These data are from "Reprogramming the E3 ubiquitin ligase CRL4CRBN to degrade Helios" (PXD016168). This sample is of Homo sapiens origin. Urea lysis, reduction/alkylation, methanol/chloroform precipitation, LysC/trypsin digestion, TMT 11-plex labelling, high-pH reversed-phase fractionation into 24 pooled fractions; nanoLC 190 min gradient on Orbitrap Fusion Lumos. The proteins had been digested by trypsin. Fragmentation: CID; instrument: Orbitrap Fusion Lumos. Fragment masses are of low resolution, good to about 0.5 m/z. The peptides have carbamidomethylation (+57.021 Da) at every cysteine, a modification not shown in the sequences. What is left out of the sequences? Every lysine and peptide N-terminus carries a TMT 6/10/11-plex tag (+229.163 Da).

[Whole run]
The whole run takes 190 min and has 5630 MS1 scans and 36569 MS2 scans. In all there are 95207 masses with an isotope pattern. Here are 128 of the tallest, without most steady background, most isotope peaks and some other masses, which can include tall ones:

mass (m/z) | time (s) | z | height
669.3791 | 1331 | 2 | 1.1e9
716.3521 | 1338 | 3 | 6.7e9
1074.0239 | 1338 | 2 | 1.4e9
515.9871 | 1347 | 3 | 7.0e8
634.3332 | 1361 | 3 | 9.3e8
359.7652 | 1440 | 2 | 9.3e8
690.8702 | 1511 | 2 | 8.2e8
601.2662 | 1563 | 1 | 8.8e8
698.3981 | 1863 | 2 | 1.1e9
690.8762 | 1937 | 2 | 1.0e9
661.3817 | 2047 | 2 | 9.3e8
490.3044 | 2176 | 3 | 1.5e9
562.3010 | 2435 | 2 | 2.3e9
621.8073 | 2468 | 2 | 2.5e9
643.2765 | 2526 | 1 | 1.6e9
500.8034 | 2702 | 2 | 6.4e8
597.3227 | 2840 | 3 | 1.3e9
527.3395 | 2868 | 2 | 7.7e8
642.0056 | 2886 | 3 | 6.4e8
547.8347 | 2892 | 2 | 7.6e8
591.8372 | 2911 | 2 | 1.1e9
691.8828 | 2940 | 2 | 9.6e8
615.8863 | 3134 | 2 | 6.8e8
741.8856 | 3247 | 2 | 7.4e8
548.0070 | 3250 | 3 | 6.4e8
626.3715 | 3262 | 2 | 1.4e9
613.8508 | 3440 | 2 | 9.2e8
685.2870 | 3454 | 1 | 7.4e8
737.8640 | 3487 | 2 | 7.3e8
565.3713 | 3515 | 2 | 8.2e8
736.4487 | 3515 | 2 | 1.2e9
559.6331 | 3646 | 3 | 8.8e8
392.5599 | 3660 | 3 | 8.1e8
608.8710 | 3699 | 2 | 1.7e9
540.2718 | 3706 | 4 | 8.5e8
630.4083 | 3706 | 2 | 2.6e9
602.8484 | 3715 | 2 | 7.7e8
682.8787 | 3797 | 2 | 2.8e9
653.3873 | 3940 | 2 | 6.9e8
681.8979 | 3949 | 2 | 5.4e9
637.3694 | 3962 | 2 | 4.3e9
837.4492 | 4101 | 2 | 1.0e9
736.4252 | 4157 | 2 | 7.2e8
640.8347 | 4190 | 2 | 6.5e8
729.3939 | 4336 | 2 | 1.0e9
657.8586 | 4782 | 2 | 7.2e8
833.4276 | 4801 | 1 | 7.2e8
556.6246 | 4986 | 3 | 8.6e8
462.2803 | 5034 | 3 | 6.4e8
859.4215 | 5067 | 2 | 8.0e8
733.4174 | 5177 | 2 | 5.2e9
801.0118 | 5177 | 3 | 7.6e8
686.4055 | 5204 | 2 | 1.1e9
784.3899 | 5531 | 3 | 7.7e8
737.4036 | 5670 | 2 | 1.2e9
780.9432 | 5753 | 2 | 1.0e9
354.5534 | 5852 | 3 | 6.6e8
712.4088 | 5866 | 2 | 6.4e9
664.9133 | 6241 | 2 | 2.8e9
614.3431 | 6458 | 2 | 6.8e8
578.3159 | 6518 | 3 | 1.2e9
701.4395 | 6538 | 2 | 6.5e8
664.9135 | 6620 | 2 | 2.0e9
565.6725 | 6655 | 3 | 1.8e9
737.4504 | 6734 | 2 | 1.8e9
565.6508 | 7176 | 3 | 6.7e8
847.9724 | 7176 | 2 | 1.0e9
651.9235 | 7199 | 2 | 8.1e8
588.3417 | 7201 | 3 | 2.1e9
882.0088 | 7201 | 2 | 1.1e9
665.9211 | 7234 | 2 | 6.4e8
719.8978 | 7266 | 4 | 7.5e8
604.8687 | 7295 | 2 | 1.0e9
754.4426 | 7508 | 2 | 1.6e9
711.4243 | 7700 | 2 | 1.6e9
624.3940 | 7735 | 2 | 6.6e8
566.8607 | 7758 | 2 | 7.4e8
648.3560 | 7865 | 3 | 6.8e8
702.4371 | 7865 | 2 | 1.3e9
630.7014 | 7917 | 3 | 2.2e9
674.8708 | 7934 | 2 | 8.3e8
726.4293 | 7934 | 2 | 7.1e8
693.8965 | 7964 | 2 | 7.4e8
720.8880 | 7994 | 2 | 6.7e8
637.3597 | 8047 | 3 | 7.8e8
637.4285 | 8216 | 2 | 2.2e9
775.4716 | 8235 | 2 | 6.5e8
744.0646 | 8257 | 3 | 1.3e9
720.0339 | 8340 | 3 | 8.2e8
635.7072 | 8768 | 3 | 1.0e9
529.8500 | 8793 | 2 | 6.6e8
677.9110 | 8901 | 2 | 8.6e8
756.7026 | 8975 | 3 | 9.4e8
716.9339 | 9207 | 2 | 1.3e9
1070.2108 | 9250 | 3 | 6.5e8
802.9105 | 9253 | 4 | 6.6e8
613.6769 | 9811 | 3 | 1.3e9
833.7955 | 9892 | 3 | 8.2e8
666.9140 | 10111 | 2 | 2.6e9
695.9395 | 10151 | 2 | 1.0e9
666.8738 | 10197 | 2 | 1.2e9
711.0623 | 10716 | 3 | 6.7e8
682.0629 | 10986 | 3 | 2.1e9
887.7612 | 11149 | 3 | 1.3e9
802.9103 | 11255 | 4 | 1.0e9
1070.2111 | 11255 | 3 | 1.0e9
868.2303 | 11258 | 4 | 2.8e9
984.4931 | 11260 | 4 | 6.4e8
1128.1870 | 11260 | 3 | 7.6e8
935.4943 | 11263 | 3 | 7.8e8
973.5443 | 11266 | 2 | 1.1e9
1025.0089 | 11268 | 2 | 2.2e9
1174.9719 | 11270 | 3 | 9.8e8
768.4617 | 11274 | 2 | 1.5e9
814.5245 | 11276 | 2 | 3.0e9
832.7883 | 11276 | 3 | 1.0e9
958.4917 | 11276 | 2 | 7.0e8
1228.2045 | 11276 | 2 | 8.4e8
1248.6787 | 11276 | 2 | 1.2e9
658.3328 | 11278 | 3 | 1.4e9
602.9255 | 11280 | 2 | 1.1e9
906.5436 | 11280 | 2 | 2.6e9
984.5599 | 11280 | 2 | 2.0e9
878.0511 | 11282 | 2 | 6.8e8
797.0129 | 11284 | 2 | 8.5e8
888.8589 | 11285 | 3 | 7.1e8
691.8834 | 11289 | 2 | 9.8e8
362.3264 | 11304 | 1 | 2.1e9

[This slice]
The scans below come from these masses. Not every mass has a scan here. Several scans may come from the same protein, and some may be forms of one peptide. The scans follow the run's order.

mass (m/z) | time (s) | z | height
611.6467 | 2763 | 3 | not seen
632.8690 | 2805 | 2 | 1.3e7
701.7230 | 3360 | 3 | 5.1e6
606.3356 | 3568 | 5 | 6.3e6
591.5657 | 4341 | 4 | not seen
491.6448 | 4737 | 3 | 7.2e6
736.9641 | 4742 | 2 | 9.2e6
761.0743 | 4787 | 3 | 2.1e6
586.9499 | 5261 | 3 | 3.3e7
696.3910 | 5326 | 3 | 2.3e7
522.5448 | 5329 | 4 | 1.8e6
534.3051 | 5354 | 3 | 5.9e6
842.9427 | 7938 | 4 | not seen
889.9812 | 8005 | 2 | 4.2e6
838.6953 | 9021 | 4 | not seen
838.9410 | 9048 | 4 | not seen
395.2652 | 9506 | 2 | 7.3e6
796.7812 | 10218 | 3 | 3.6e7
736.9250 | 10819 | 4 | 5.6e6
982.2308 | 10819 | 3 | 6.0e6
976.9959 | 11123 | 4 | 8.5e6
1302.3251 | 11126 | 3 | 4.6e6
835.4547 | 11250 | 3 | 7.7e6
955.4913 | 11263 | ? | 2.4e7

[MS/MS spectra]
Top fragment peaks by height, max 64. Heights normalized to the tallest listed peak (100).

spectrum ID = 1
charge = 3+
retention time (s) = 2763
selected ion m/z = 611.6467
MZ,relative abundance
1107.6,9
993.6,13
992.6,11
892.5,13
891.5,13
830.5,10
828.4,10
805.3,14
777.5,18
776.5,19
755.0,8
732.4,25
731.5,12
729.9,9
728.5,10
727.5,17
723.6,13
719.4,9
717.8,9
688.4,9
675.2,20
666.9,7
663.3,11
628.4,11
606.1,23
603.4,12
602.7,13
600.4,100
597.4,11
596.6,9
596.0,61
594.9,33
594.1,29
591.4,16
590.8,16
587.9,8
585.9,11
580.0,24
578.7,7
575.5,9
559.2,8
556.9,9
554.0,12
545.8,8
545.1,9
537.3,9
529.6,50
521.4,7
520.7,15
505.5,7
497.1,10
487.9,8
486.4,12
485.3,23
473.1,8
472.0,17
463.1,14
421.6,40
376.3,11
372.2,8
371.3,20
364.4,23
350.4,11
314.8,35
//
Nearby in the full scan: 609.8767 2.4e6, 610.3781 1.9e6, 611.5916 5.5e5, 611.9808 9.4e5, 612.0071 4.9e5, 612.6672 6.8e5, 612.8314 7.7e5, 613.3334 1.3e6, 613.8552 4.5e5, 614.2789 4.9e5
Sequences that fit:
1. HFNVNTDYQNPVR 99%
From: Tudor domain-containing protein 3 (TDRD3, Q9H7E2)
Identified fragments: {"314.8": "b(3)^2", "364.4": "b(4)^2", "371.3": "y(3)", "421.6": "b(5)^2", "472.0": "b(6)^2", "485.3": "y(4)", "487.9": "y(8)-H2O^2", "497.1": "y(8)^2", "529.6": "b(7)^2", "554.0": "y(9)^2", "600.4": "a(3)", "603.4": "y(10)^2", "628.4": "b(3)", "675.2": "b(9)^2", "727.5": "b(4)", "728.5": "b(4) M+1", "776.5": "y(6)", "891.5": "y(7)", "992.6": "y(8)"}

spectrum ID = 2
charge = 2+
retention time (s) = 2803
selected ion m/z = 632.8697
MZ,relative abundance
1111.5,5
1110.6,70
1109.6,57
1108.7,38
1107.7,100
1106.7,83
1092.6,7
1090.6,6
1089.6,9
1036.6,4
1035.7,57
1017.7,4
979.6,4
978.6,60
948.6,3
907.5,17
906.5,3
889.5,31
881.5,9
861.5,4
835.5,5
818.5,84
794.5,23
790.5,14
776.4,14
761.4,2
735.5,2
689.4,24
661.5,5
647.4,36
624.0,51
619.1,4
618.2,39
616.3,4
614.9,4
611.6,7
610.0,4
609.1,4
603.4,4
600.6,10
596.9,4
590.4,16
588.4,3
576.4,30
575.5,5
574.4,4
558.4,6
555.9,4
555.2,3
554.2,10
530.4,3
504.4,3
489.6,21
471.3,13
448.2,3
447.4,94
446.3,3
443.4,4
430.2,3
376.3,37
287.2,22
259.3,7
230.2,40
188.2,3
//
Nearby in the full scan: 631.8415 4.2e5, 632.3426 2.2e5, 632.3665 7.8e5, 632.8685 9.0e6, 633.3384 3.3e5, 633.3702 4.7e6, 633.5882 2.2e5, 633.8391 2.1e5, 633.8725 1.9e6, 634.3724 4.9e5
Sequences that fit:
1. GPSFAEAK 99%
From: Tudor domain-containing protein 3 (TDRD3, Q9H7E2)
Identified fragments: {"259.3": "a(1)", "287.2": "b(1)", "376.3": "y(1)", "443.4": "a(3)", "447.4": "y(2)", "448.2": "y(2) M+1", "471.3": "b(3)", "558.4": "y(3)-H2O", "576.4": "y(3)", "590.4": "a(4)", "624.0": "p-H2O^2", "647.4": "y(4)", "661.5": "a(5)", "689.4": "b(5)", "776.4": "y(5)-H2O", "790.5": "a(6)", "794.5": "y(5)", "818.5": "b(6)", "861.5": "a(7)", "881.5": "y(6)", "889.5": "b(7)", "978.6": "y(7)", "979.6": "y(7) M+1"}

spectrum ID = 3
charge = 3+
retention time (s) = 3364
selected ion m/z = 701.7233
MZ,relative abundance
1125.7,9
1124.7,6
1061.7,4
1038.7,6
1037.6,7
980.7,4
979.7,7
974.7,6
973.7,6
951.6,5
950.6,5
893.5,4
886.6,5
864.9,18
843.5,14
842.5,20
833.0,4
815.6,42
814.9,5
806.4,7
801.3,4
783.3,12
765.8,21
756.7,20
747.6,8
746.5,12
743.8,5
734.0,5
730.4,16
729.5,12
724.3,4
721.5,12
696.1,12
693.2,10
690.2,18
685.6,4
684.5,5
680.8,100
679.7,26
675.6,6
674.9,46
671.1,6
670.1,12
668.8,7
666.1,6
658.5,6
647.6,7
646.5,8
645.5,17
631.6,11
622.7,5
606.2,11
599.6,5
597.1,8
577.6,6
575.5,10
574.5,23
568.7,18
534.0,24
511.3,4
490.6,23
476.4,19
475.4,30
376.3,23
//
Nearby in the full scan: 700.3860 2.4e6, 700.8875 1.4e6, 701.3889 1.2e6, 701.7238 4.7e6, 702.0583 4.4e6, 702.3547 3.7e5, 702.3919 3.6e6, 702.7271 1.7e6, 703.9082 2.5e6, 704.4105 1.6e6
Sequences that fit:
1. AEVEALHSSGM(+15.99)TAVVK 99%
From: Tudor domain-containing protein 3 (TDRD3, Q9H7E2)
Identified fragments: {"376.3": "y(1)", "475.4": "y(2)", "490.6": "b(7)^2", "511.3": "b(3)-H2O", "534.0": "b(8)^2", "574.5": "y(3)", "575.5": "y(3) M+1", "577.6": "b(9)^2", "606.2": "b(10)^2", "631.6": "y(10)^2", "645.5": "y(4)", "646.5": "y(4) M+1", "658.5": "b(4)", "696.1": "p-H2O^3", "729.5": "b(5) or y(5)-NH3", "746.5": "y(5)", "747.6": "y(5) M+1", "765.8": "b(13)^2", "814.9": "b(14)^2", "842.5": "b(6)", "864.9": "b(15)^2", "893.5": "y(6)", "950.6": "y(7)", "979.7": "b(7)", "980.7": "b(7) M+1", "1037.6": "y(8)", "1038.7": "y(8) M+1", "1124.7": "y(9)"}

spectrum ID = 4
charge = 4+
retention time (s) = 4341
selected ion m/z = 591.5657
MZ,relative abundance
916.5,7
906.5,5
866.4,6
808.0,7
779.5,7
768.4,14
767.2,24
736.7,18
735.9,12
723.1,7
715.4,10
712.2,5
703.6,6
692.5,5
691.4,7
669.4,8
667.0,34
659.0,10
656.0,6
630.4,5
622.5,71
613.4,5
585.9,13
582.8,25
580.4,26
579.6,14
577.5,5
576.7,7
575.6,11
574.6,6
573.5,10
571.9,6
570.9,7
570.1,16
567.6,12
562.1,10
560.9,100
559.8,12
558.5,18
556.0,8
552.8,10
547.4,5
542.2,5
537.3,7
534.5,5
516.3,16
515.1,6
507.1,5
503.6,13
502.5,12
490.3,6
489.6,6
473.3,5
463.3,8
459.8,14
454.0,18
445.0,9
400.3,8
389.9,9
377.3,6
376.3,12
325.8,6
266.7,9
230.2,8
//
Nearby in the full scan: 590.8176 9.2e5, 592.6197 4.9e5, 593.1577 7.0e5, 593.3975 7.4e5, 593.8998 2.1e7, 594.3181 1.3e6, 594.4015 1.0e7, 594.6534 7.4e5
Sequences that fit:
1. RESQTSIPDYFYDRK 99%
From: Tudor domain-containing protein 3 (TDRD3, Q9H7E2)
Identified fragments: {"266.7": "y(2)^2", "376.3": "y(1)", "445.0": "y(8)^3", "459.8": "b(6)^2", "516.3": "b(7)^2", "560.9": "y(6)^2", "622.5": "b(9)^2", "630.4": "y(3)-NH3", "667.0": "y(8)^2", "767.2": "y(10)^2"}

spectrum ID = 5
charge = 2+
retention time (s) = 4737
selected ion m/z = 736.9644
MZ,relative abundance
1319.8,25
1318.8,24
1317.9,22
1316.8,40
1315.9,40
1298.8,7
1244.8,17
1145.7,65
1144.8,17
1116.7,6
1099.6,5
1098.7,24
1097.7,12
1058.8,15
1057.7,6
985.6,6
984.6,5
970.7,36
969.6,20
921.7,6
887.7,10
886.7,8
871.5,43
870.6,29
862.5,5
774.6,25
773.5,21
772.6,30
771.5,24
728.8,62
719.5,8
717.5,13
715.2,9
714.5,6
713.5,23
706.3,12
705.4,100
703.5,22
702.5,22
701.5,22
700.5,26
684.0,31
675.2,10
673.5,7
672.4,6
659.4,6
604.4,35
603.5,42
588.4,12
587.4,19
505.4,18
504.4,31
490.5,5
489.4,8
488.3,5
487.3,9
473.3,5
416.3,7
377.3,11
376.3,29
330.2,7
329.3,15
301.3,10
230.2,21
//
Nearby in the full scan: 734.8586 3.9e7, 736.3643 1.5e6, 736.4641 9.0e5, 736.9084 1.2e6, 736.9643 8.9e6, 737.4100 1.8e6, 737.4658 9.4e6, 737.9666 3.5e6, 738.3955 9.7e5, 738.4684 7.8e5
Sequences that fit:
1. VSGNLAVVQK 99%
From: Rho GTPase-activating protein 9 (ARHGAP9, Q9BRR9)
Identified fragments: {"301.3": "a(1)", "329.3": "b(1)", "376.3": "y(1)", "416.3": "b(2)", "473.3": "b(3)", "487.3": "y(2)-NH3", "504.4": "y(2)", "587.4": "b(4)", "603.5": "y(3)", "672.4": "a(5)", "700.5": "b(5)", "702.5": "y(4)", "728.8": "p-NH3^2", "771.5": "b(6)", "773.5": "y(5)", "870.6": "b(7)", "886.7": "y(6)", "969.6": "b(8)", "1057.7": "y(8)", "1097.7": "b(9)", "1144.8": "y(9)"}

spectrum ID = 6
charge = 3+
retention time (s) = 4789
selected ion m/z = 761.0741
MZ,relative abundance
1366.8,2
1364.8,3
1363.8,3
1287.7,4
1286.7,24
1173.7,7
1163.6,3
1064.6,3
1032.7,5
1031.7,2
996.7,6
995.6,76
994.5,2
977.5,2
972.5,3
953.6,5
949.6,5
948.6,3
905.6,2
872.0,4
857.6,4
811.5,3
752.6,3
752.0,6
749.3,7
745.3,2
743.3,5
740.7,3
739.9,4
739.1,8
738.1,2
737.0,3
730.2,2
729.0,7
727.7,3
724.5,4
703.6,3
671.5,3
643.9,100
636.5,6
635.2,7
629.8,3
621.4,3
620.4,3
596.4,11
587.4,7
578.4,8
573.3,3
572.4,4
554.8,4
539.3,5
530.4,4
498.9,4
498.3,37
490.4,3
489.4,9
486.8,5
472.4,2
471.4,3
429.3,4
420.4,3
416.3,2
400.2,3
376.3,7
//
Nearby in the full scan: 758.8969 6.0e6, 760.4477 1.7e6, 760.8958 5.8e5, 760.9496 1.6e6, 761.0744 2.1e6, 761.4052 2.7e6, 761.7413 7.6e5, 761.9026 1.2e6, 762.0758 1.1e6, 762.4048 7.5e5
Sequences that fit:
1. VSPASSVDSNIPSSQGYK 99%
From: AF4/FMR2 family member 4 (AFF4, Q9UHB7)
Identified fragments: {"376.3": "y(1)", "416.3": "b(2)", "489.4": "y(7)-H2O^2", "498.3": "y(7)^2", "530.4": "b(9)^2", "539.3": "y(2)", "587.4": "b(10)^2", "596.4": "y(3)", "643.9": "b(11)^2", "671.5": "b(5)", "724.5": "y(4)", "811.5": "y(5)", "857.6": "b(7)", "872.0": "b(16)^2", "953.6": "b(17)^2", "972.5": "b(8)", "995.6": "y(7)", "996.7": "y(7) M+1", "1173.7": "b(10)", "1286.7": "b(11)", "1287.7": "b(11) M+1"}

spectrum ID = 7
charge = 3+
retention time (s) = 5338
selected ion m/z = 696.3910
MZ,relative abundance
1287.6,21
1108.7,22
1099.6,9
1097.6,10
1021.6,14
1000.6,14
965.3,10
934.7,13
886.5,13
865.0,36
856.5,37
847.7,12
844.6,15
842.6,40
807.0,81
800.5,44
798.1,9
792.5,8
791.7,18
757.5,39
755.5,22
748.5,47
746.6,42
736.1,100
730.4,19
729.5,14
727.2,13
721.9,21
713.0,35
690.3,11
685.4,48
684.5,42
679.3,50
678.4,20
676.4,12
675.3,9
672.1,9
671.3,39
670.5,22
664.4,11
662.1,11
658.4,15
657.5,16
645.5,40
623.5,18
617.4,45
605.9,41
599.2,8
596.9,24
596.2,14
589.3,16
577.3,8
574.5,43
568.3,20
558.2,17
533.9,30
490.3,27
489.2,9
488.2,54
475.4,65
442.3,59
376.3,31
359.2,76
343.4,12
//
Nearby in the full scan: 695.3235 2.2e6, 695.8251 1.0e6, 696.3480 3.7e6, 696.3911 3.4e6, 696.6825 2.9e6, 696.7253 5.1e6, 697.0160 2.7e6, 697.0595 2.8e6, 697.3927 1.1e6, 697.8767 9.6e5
Against scan 3, the neutral mass is about 16.00 Da lighter. The peaks in common include that scan's b(8)^2, b(9)^2, b(10)^2, y(1), y(2), y(3), y(4) and y(5). Shifted by that mass, divided by the ion's charge: that scan's b(13)^2 to 757.5, b(14)^2 to 807.0, b(15)^2 to 856.5, y(7) to 934.7, y(8) to 1021.6.
Sequences that fit:
1. AEVEALHSSGMTAVVK 99%
From: Tudor domain-containing protein 3 (TDRD3, Q9H7E2)
Identified fragments: {"376.3": "y(1)", "475.4": "y(2)", "490.3": "b(7)^2", "533.9": "b(8)^2", "574.5": "y(3)", "577.3": "b(9)^2", "605.9": "b(10)^2", "623.5": "y(10)^2", "645.5": "y(4)", "671.3": "b(11)^2", "713.0": "b(12)-H2O^2", "721.9": "b(12)^2", "729.5": "b(5)", "746.6": "y(5)", "748.5": "b(13)-H2O^2", "757.5": "b(13)^2", "798.1": "b(14)-H2O^2", "807.0": "b(14)^2", "842.6": "b(6)", "847.7": "b(15)-H2O^2", "856.5": "b(15)^2", "934.7": "y(7)", "1021.6": "y(8)", "1108.7": "y(9)"}

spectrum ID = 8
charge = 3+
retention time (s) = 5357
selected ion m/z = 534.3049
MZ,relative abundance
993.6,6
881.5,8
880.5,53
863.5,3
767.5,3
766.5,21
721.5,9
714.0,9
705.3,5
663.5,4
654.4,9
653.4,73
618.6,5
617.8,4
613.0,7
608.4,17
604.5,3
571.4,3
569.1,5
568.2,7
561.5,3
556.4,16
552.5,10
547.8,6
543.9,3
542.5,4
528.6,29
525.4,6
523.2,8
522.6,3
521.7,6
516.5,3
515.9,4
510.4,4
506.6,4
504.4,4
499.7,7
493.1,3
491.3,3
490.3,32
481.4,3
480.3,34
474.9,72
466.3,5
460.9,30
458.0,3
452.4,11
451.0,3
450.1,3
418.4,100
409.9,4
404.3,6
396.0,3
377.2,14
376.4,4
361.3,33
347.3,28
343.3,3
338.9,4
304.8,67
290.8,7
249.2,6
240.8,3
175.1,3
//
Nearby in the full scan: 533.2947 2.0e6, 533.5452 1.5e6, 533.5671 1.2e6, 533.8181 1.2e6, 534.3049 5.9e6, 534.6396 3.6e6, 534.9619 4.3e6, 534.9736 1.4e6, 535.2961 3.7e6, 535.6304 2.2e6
Sequences that fit:
1. LHQINIYLSDR 99%
From: Polypeptide N-acetylgalactosaminyltransferase 12 (GALNT12, Q8IXK2)
Identified fragments: {"175.1": "y(1)", "304.8": "b(3)^2", "343.3": "b(1)", "361.3": "b(4)^2", "377.2": "y(3)", "418.4": "b(5)^2", "452.4": "a(2)", "474.9": "b(6)^2", "480.3": "b(2)", "481.4": "b(2) M+1", "490.3": "y(4)", "491.3": "y(4) M+1", "528.6": "p-H2O^3", "552.5": "y(9)-H2O^2", "556.4": "b(7)^2", "561.5": "y(9)^2", "608.4": "b(3)", "613.0": "b(8)^2", "653.4": "y(5)", "654.4": "y(5) M+1", "714.0": "b(10)^2", "721.5": "b(4)", "766.5": "y(6)", "767.5": "y(6) M+1", "863.5": "y(7)-NH3", "880.5": "y(7)", "881.5": "y(7) M+1", "993.6": "y(8)"}

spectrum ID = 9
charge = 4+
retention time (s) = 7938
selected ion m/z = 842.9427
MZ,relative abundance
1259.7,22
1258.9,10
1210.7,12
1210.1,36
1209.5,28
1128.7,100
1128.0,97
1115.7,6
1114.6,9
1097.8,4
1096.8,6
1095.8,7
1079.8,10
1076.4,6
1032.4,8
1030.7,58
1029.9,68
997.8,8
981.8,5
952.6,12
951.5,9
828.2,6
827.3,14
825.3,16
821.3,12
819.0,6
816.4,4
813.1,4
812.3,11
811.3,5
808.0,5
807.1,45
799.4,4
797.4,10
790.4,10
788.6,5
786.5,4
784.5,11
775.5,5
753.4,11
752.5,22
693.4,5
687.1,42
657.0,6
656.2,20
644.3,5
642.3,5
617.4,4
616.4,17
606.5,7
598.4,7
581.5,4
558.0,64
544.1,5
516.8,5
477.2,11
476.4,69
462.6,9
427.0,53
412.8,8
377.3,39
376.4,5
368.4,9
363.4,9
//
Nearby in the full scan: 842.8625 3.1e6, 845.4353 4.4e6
Sequences that fit:
1. NNASHVVYPVPGN(+0.98)LEEEEWVRPVM(+15.99)K 65%
2. NNASHVVYPVPGNLEEEEWVRPVM(+15.99)K as its M+1 isotope 25%
From: SWI/SNF complex subunit SMARCC2 (SMARCC2, Q8TAQ2)
Identified fragments (best match): {"376.4": "y(1)", "377.3": "b(5)^2", "427.0": "b(6)^2", "476.4": "b(7)^2", "558.0": "b(8)^2", "598.4": "b(4)-H2O", "606.5": "b(9)^2", "616.4": "b(4)", "617.4": "b(4) M+1", "656.2": "b(10)^2", "687.1": "y(15)^3", "752.5": "y(17)^3", "790.4": "b(13)^2", "807.1": "y(18)^3", "951.5": "b(7)", "981.8": "y(14)^2", "1029.9": "y(15)^2", "1079.8": "y(16)^2", "1114.6": "b(8)", "1115.7": "b(8) M+1", "1128.0": "y(17)^2", "1210.1": "y(18)^2"}

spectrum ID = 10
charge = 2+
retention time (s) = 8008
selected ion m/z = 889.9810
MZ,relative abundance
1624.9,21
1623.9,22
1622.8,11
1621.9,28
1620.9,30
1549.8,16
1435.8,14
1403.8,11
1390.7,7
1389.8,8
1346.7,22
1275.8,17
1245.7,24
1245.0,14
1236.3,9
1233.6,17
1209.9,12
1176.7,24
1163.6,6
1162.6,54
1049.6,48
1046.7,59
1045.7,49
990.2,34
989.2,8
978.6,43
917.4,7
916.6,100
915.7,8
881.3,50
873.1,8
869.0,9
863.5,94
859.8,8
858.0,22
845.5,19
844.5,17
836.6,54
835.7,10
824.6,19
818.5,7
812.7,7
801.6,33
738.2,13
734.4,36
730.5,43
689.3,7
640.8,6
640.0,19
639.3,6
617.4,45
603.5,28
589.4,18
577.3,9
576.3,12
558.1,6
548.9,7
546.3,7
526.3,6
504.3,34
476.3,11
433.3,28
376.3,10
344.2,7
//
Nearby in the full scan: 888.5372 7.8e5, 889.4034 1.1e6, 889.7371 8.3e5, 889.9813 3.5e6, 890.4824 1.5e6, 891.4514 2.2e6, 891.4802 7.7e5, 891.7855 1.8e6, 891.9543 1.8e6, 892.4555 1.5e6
Sequences that fit:
1. NCILADEMGLGK 99%
From: Chromodomain-helicase-DNA-binding protein 8 (CHD8, Q9HCK8) (or a close relative)
Identified fragments: {"344.2": "b(1)", "376.3": "y(1)", "433.3": "y(2)", "476.3": "a(2)", "504.3": "b(2)", "546.3": "y(3)", "589.4": "a(3)", "603.5": "y(4)", "617.4": "b(3)", "730.5": "b(4)", "734.4": "y(5)", "801.6": "b(5)", "845.5": "y(6)-H2O", "863.5": "y(6)", "881.3": "p-H2O^2", "916.6": "b(6)", "917.4": "b(6) M+1", "978.6": "y(7)", "1045.7": "b(7)", "1049.6": "y(8)", "1162.6": "y(9)", "1163.6": "y(9) M+1", "1176.7": "b(8)", "1233.6": "b(9)", "1275.8": "y(10)", "1346.7": "b(10)", "1403.8": "b(11)", "1435.8": "y(11)"}

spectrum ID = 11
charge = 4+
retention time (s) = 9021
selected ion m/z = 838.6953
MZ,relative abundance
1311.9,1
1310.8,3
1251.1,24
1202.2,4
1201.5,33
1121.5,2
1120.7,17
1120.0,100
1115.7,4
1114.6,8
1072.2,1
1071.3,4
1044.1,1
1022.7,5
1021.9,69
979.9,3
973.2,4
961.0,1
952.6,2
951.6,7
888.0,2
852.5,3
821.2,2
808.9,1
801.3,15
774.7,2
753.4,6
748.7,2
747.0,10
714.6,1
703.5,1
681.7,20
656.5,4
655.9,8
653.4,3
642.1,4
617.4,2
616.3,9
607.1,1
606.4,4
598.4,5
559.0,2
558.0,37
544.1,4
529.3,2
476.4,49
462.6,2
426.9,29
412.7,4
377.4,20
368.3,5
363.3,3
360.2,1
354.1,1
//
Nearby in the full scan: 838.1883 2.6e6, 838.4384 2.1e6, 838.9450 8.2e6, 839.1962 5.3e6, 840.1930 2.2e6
Sequences that fit:
1. NNASHVVYPVPGNLEEEEWVRPVMK 99%
From: SWI/SNF complex subunit SMARCC2 (SMARCC2, Q8TAQ2)
Identified fragments: {"377.4": "b(5)^2", "426.9": "b(6)^2", "476.4": "b(7)^2", "529.3": "b(3)", "558.0": "b(8)^2", "598.4": "b(4)-H2O", "606.4": "y(3)", "616.3": "b(4)", "617.4": "b(4) M+1", "655.9": "b(10)^2", "681.7": "y(15)^3", "703.5": "y(4)", "747.0": "y(17)^3", "753.4": "b(5)", "801.3": "y(18)^3", "852.5": "b(6)", "888.0": "y(12)^2", "951.6": "b(7)", "952.6": "b(7) M+1", "973.2": "y(14)^2", "1021.9": "y(15)^2", "1071.3": "y(16)^2", "1114.6": "b(8)", "1115.7": "b(8) M+1", "1120.0": "y(17)^2", "1201.5": "y(18)^2", "1251.1": "y(19)^2", "1310.8": "b(10)", "1311.9": "b(10) M+1"}

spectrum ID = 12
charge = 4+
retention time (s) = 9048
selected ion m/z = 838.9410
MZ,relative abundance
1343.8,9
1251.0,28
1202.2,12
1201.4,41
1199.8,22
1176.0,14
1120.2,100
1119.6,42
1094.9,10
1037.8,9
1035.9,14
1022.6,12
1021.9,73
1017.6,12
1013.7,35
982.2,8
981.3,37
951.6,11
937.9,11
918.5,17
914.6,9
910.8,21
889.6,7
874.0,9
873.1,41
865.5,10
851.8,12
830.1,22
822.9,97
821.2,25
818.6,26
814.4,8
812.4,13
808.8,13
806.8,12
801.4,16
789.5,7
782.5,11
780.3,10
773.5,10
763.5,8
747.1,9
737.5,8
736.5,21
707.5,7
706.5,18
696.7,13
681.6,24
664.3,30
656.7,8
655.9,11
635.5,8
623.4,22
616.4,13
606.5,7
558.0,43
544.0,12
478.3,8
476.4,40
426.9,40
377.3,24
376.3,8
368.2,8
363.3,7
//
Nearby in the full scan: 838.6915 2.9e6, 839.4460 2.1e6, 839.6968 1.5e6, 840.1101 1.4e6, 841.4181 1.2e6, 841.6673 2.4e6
Sequences that fit:
1. NNASHVVYPVPGN(+0.98)LEEEEWVRPVMK 25%
2. NNASHVVYPVPGNLEEEEWVR(+0.98)PVMK 5%
From: SWI/SNF complex subunit SMARCC2 (SMARCC2, Q8TAQ2), if the peptide is right
Identified fragments (best match): {"376.3": "y(1)", "377.3": "b(5)^2", "426.9": "b(6)^2", "476.4": "b(7)^2", "558.0": "b(8)^2", "616.4": "b(4)", "655.9": "b(10)^2", "951.6": "b(7)", "1021.9": "y(15)^2", "1120.2": "y(17)^2", "1201.4": "y(18)^2", "1251.0": "y(19)^2"}

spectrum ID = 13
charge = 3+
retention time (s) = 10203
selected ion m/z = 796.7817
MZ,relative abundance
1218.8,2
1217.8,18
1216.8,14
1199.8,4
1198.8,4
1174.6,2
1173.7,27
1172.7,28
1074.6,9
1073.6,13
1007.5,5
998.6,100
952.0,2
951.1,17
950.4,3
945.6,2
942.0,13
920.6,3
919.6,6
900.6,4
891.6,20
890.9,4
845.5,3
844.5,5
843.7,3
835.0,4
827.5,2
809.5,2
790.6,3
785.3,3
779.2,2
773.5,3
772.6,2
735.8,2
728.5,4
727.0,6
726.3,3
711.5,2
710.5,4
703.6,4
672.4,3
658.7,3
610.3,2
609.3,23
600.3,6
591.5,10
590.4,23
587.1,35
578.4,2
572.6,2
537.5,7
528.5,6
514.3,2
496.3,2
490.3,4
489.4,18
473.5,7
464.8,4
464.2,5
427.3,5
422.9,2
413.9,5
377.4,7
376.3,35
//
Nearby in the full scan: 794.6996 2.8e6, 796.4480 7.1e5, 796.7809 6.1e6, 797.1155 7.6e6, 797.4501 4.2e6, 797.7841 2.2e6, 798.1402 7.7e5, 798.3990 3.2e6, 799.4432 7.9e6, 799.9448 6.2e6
Sequences that fit:
1. SPEETATQVPSLESLTLK 99%
From: Chromodomain-helicase-DNA-binding protein 8 (CHD8, Q9HCK8)
Identified fragments: {"376.3": "y(1)", "377.4": "y(1) M+1", "489.4": "y(2)", "490.3": "y(2) M+1", "587.1": "b(9)^2", "590.4": "y(3)", "591.5": "y(3) M+1", "609.3": "y(9)^2", "672.4": "b(4)", "703.6": "y(4)", "772.6": "y(5)-H2O", "773.5": "b(5)", "790.6": "y(5)", "844.5": "b(6)", "845.5": "b(6) M+1", "919.6": "y(6)", "920.6": "y(6) M+1", "945.6": "b(7)", "1073.6": "b(8)", "1074.6": "b(8) M+1", "1172.7": "b(9)", "1198.8": "y(9)-H2O", "1199.8": "y(9)-NH3", "1216.8": "y(9)"}

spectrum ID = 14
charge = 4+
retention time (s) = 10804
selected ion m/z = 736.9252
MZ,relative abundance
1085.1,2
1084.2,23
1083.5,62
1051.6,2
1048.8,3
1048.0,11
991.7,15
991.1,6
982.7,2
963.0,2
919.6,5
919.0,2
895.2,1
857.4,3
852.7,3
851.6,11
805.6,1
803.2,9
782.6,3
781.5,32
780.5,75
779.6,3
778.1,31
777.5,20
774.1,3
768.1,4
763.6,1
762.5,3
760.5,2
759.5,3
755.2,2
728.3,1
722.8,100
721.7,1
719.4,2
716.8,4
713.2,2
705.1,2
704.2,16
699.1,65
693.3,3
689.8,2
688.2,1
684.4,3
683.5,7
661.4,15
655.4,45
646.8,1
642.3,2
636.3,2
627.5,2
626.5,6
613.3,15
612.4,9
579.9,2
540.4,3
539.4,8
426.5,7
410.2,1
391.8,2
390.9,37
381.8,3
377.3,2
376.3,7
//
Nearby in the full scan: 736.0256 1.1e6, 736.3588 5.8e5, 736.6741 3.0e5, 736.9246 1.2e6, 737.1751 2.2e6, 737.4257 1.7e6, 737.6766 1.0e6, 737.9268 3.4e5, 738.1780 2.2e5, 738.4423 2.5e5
Sequences that fit:
1. KPPNLEGIVFPGESGLAPGSYK 99%
From: RING finger protein unkempt homolog (UNK, Q9C0B0)
Identified fragments: {"376.3": "y(1)", "377.3": "y(1) M+1", "390.9": "y(5)^2", "426.5": "y(6)^2", "539.4": "y(2)", "540.4": "y(2) M+1", "626.5": "y(3)", "627.5": "y(3) M+1", "683.5": "y(4)", "704.2": "b(9)^2", "762.5": "y(5)-H2O", "777.5": "b(10)^2", "780.5": "y(5)", "781.5": "y(5) M+1", "851.6": "y(6)", "852.7": "y(6) M+1", "991.1": "b(15)^2", "1048.0": "b(16)^2", "1083.5": "b(17)^2"}

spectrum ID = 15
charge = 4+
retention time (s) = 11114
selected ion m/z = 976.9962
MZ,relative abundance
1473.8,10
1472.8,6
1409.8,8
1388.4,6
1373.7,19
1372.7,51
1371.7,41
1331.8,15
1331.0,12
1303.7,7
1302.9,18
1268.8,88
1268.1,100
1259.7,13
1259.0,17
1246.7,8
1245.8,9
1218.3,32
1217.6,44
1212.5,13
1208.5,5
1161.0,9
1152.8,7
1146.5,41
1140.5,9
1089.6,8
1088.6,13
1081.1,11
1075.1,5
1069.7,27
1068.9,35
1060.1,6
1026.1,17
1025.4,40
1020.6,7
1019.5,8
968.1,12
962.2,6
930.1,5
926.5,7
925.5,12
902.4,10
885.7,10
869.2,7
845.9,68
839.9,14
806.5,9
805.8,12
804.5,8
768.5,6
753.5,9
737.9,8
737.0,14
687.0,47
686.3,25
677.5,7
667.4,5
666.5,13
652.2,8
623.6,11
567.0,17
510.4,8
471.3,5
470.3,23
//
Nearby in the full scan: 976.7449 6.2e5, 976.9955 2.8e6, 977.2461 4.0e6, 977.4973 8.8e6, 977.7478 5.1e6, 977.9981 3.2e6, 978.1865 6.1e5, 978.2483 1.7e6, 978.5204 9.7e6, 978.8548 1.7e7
Sequences that fit:
1. SQEMVTGGILGPGNHLLDSPSLTPGEYGDSPVPTPR 90%
From: Chromodomain-helicase-DNA-binding protein 8 (CHD8, Q9HCK8)
Identified fragments: {"470.3": "y(4)", "471.3": "y(4) M+1", "510.4": "b(8)^2", "567.0": "b(9)^2", "623.6": "b(10)^2", "666.5": "y(6)", "667.4": "y(6) M+1", "686.3": "y(13)^2", "737.0": "y(14)^2", "753.5": "y(7)", "804.5": "b(5)", "885.7": "y(17)^2", "925.5": "y(9)", "926.5": "y(9) M+1", "1019.5": "b(8)", "1025.4": "b(18)^2", "1068.9": "b(19)^2", "1088.6": "y(10)", "1089.6": "y(10) M+1", "1161.0": "b(21)^2", "1217.6": "y(11)", "1245.8": "b(10)", "1246.7": "b(10) M+1", "1268.1": "b(23)^2", "1331.0": "y(26)^2", "1371.7": "y(13)", "1472.8": "y(14)"}

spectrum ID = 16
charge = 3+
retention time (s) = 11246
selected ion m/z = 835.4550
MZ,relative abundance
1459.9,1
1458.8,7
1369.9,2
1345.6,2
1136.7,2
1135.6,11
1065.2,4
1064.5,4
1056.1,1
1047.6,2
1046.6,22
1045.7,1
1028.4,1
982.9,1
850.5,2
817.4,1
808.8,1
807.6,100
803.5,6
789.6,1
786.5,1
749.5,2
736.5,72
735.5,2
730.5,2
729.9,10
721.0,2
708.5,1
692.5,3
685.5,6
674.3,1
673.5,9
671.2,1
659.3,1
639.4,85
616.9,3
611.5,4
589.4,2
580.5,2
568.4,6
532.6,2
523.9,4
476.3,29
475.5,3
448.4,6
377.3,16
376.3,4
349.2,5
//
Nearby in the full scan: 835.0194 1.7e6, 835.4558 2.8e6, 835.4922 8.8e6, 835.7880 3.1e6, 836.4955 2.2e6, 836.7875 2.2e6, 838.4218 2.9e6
Sequences that fit:
1. DETVDFQAPLLPVTCGGVK 90%
From: Nuclear body protein SP140-like protein (SP140L, Q9H930)
Identified fragments: {"376.3": "y(1)", "523.9": "y(8)^2", "568.4": "b(8)^2", "589.4": "y(4)", "616.9": "b(9)^2", "673.5": "b(10)^2", "685.5": "y(11)^2", "729.9": "b(11)^2", "1046.6": "y(8)", "1047.6": "y(8) M+1", "1064.5": "b(7)", "1065.2": "b(18)^2", "1135.6": "b(8)", "1136.7": "b(8) M+1", "1369.9": "y(11)", "1458.8": "b(11)", "1459.9": "b(11) M+1"}

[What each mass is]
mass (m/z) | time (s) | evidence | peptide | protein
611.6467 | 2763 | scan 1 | HFNVNTDYQNPVR | TDRD3
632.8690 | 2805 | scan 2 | GPSFAEAK | TDRD3
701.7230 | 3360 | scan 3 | AEVEALHSSGM(+15.99)TAVVK | TDRD3
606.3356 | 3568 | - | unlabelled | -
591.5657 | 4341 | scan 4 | RESQTSIPDYFYDRK | TDRD3
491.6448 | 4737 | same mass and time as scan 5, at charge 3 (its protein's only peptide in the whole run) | VSGNLAVVQK | ARHGAP9 (rests on one peptide)
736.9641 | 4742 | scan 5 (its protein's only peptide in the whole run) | VSGNLAVVQK | ARHGAP9 (rests on one peptide)
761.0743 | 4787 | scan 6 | VSPASSVDSNIPSSQGYK | AFF4
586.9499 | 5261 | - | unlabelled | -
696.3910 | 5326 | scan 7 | AEVEALHSSGMTAVVK | TDRD3
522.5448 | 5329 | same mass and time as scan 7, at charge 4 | AEVEALHSSGMTAVVK | TDRD3
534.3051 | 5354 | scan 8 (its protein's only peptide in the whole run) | LHQINIYLSDR | GALNT12 (rests on one peptide)
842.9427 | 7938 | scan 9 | NNASHVVYPVPGN(+0.98)LEEEEWVRPVM(+15.99)K (modification uncertain) | SMARCC2
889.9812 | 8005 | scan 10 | NCILADEMGLGK | CHD8 (or a close relative)
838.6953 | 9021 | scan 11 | NNASHVVYPVPGNLEEEEWVRPVMK | SMARCC2
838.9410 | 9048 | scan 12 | NNASHVVYPVPGN(+0.98)LEEEEWVRPVMK (only a guess) | SMARCC2, if the peptide is right
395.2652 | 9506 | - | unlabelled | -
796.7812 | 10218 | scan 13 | SPEETATQVPSLESLTLK | CHD8
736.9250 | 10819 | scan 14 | KPPNLEGIVFPGESGLAPGSYK | UNK
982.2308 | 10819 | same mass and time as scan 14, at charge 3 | KPPNLEGIVFPGESGLAPGSYK | UNK
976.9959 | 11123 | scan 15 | SQEMVTGGILGPGNHLLDSPSLTPGEYGDSPVPTPR | CHD8
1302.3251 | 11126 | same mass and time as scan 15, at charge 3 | SQEMVTGGILGPGNHLLDSPSLTPGEYGDSPVPTPR | CHD8
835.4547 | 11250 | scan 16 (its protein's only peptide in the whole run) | DETVDFQAPLLPVTCGGVK | SP140L (rests on one peptide)
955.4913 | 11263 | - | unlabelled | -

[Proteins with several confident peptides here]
- Scans 1, 2, 3, 4 and 7: 4 peptides of Tudor domain-containing protein 3 (TDRD3, Q9H7E2). These scans cover residues 417-424, 443-457, 474-486 and 575-590 of its 651 residues.
- Scans 10, 13 and 15: 3 peptides of Chromodomain-helicase-DNA-binding protein 8 (CHD8, Q9HCK8). These scans cover residues 831-842, 2008-2025 and 2182-2217 of its 2581 residues. 1 of the peptides could also come from a close relative.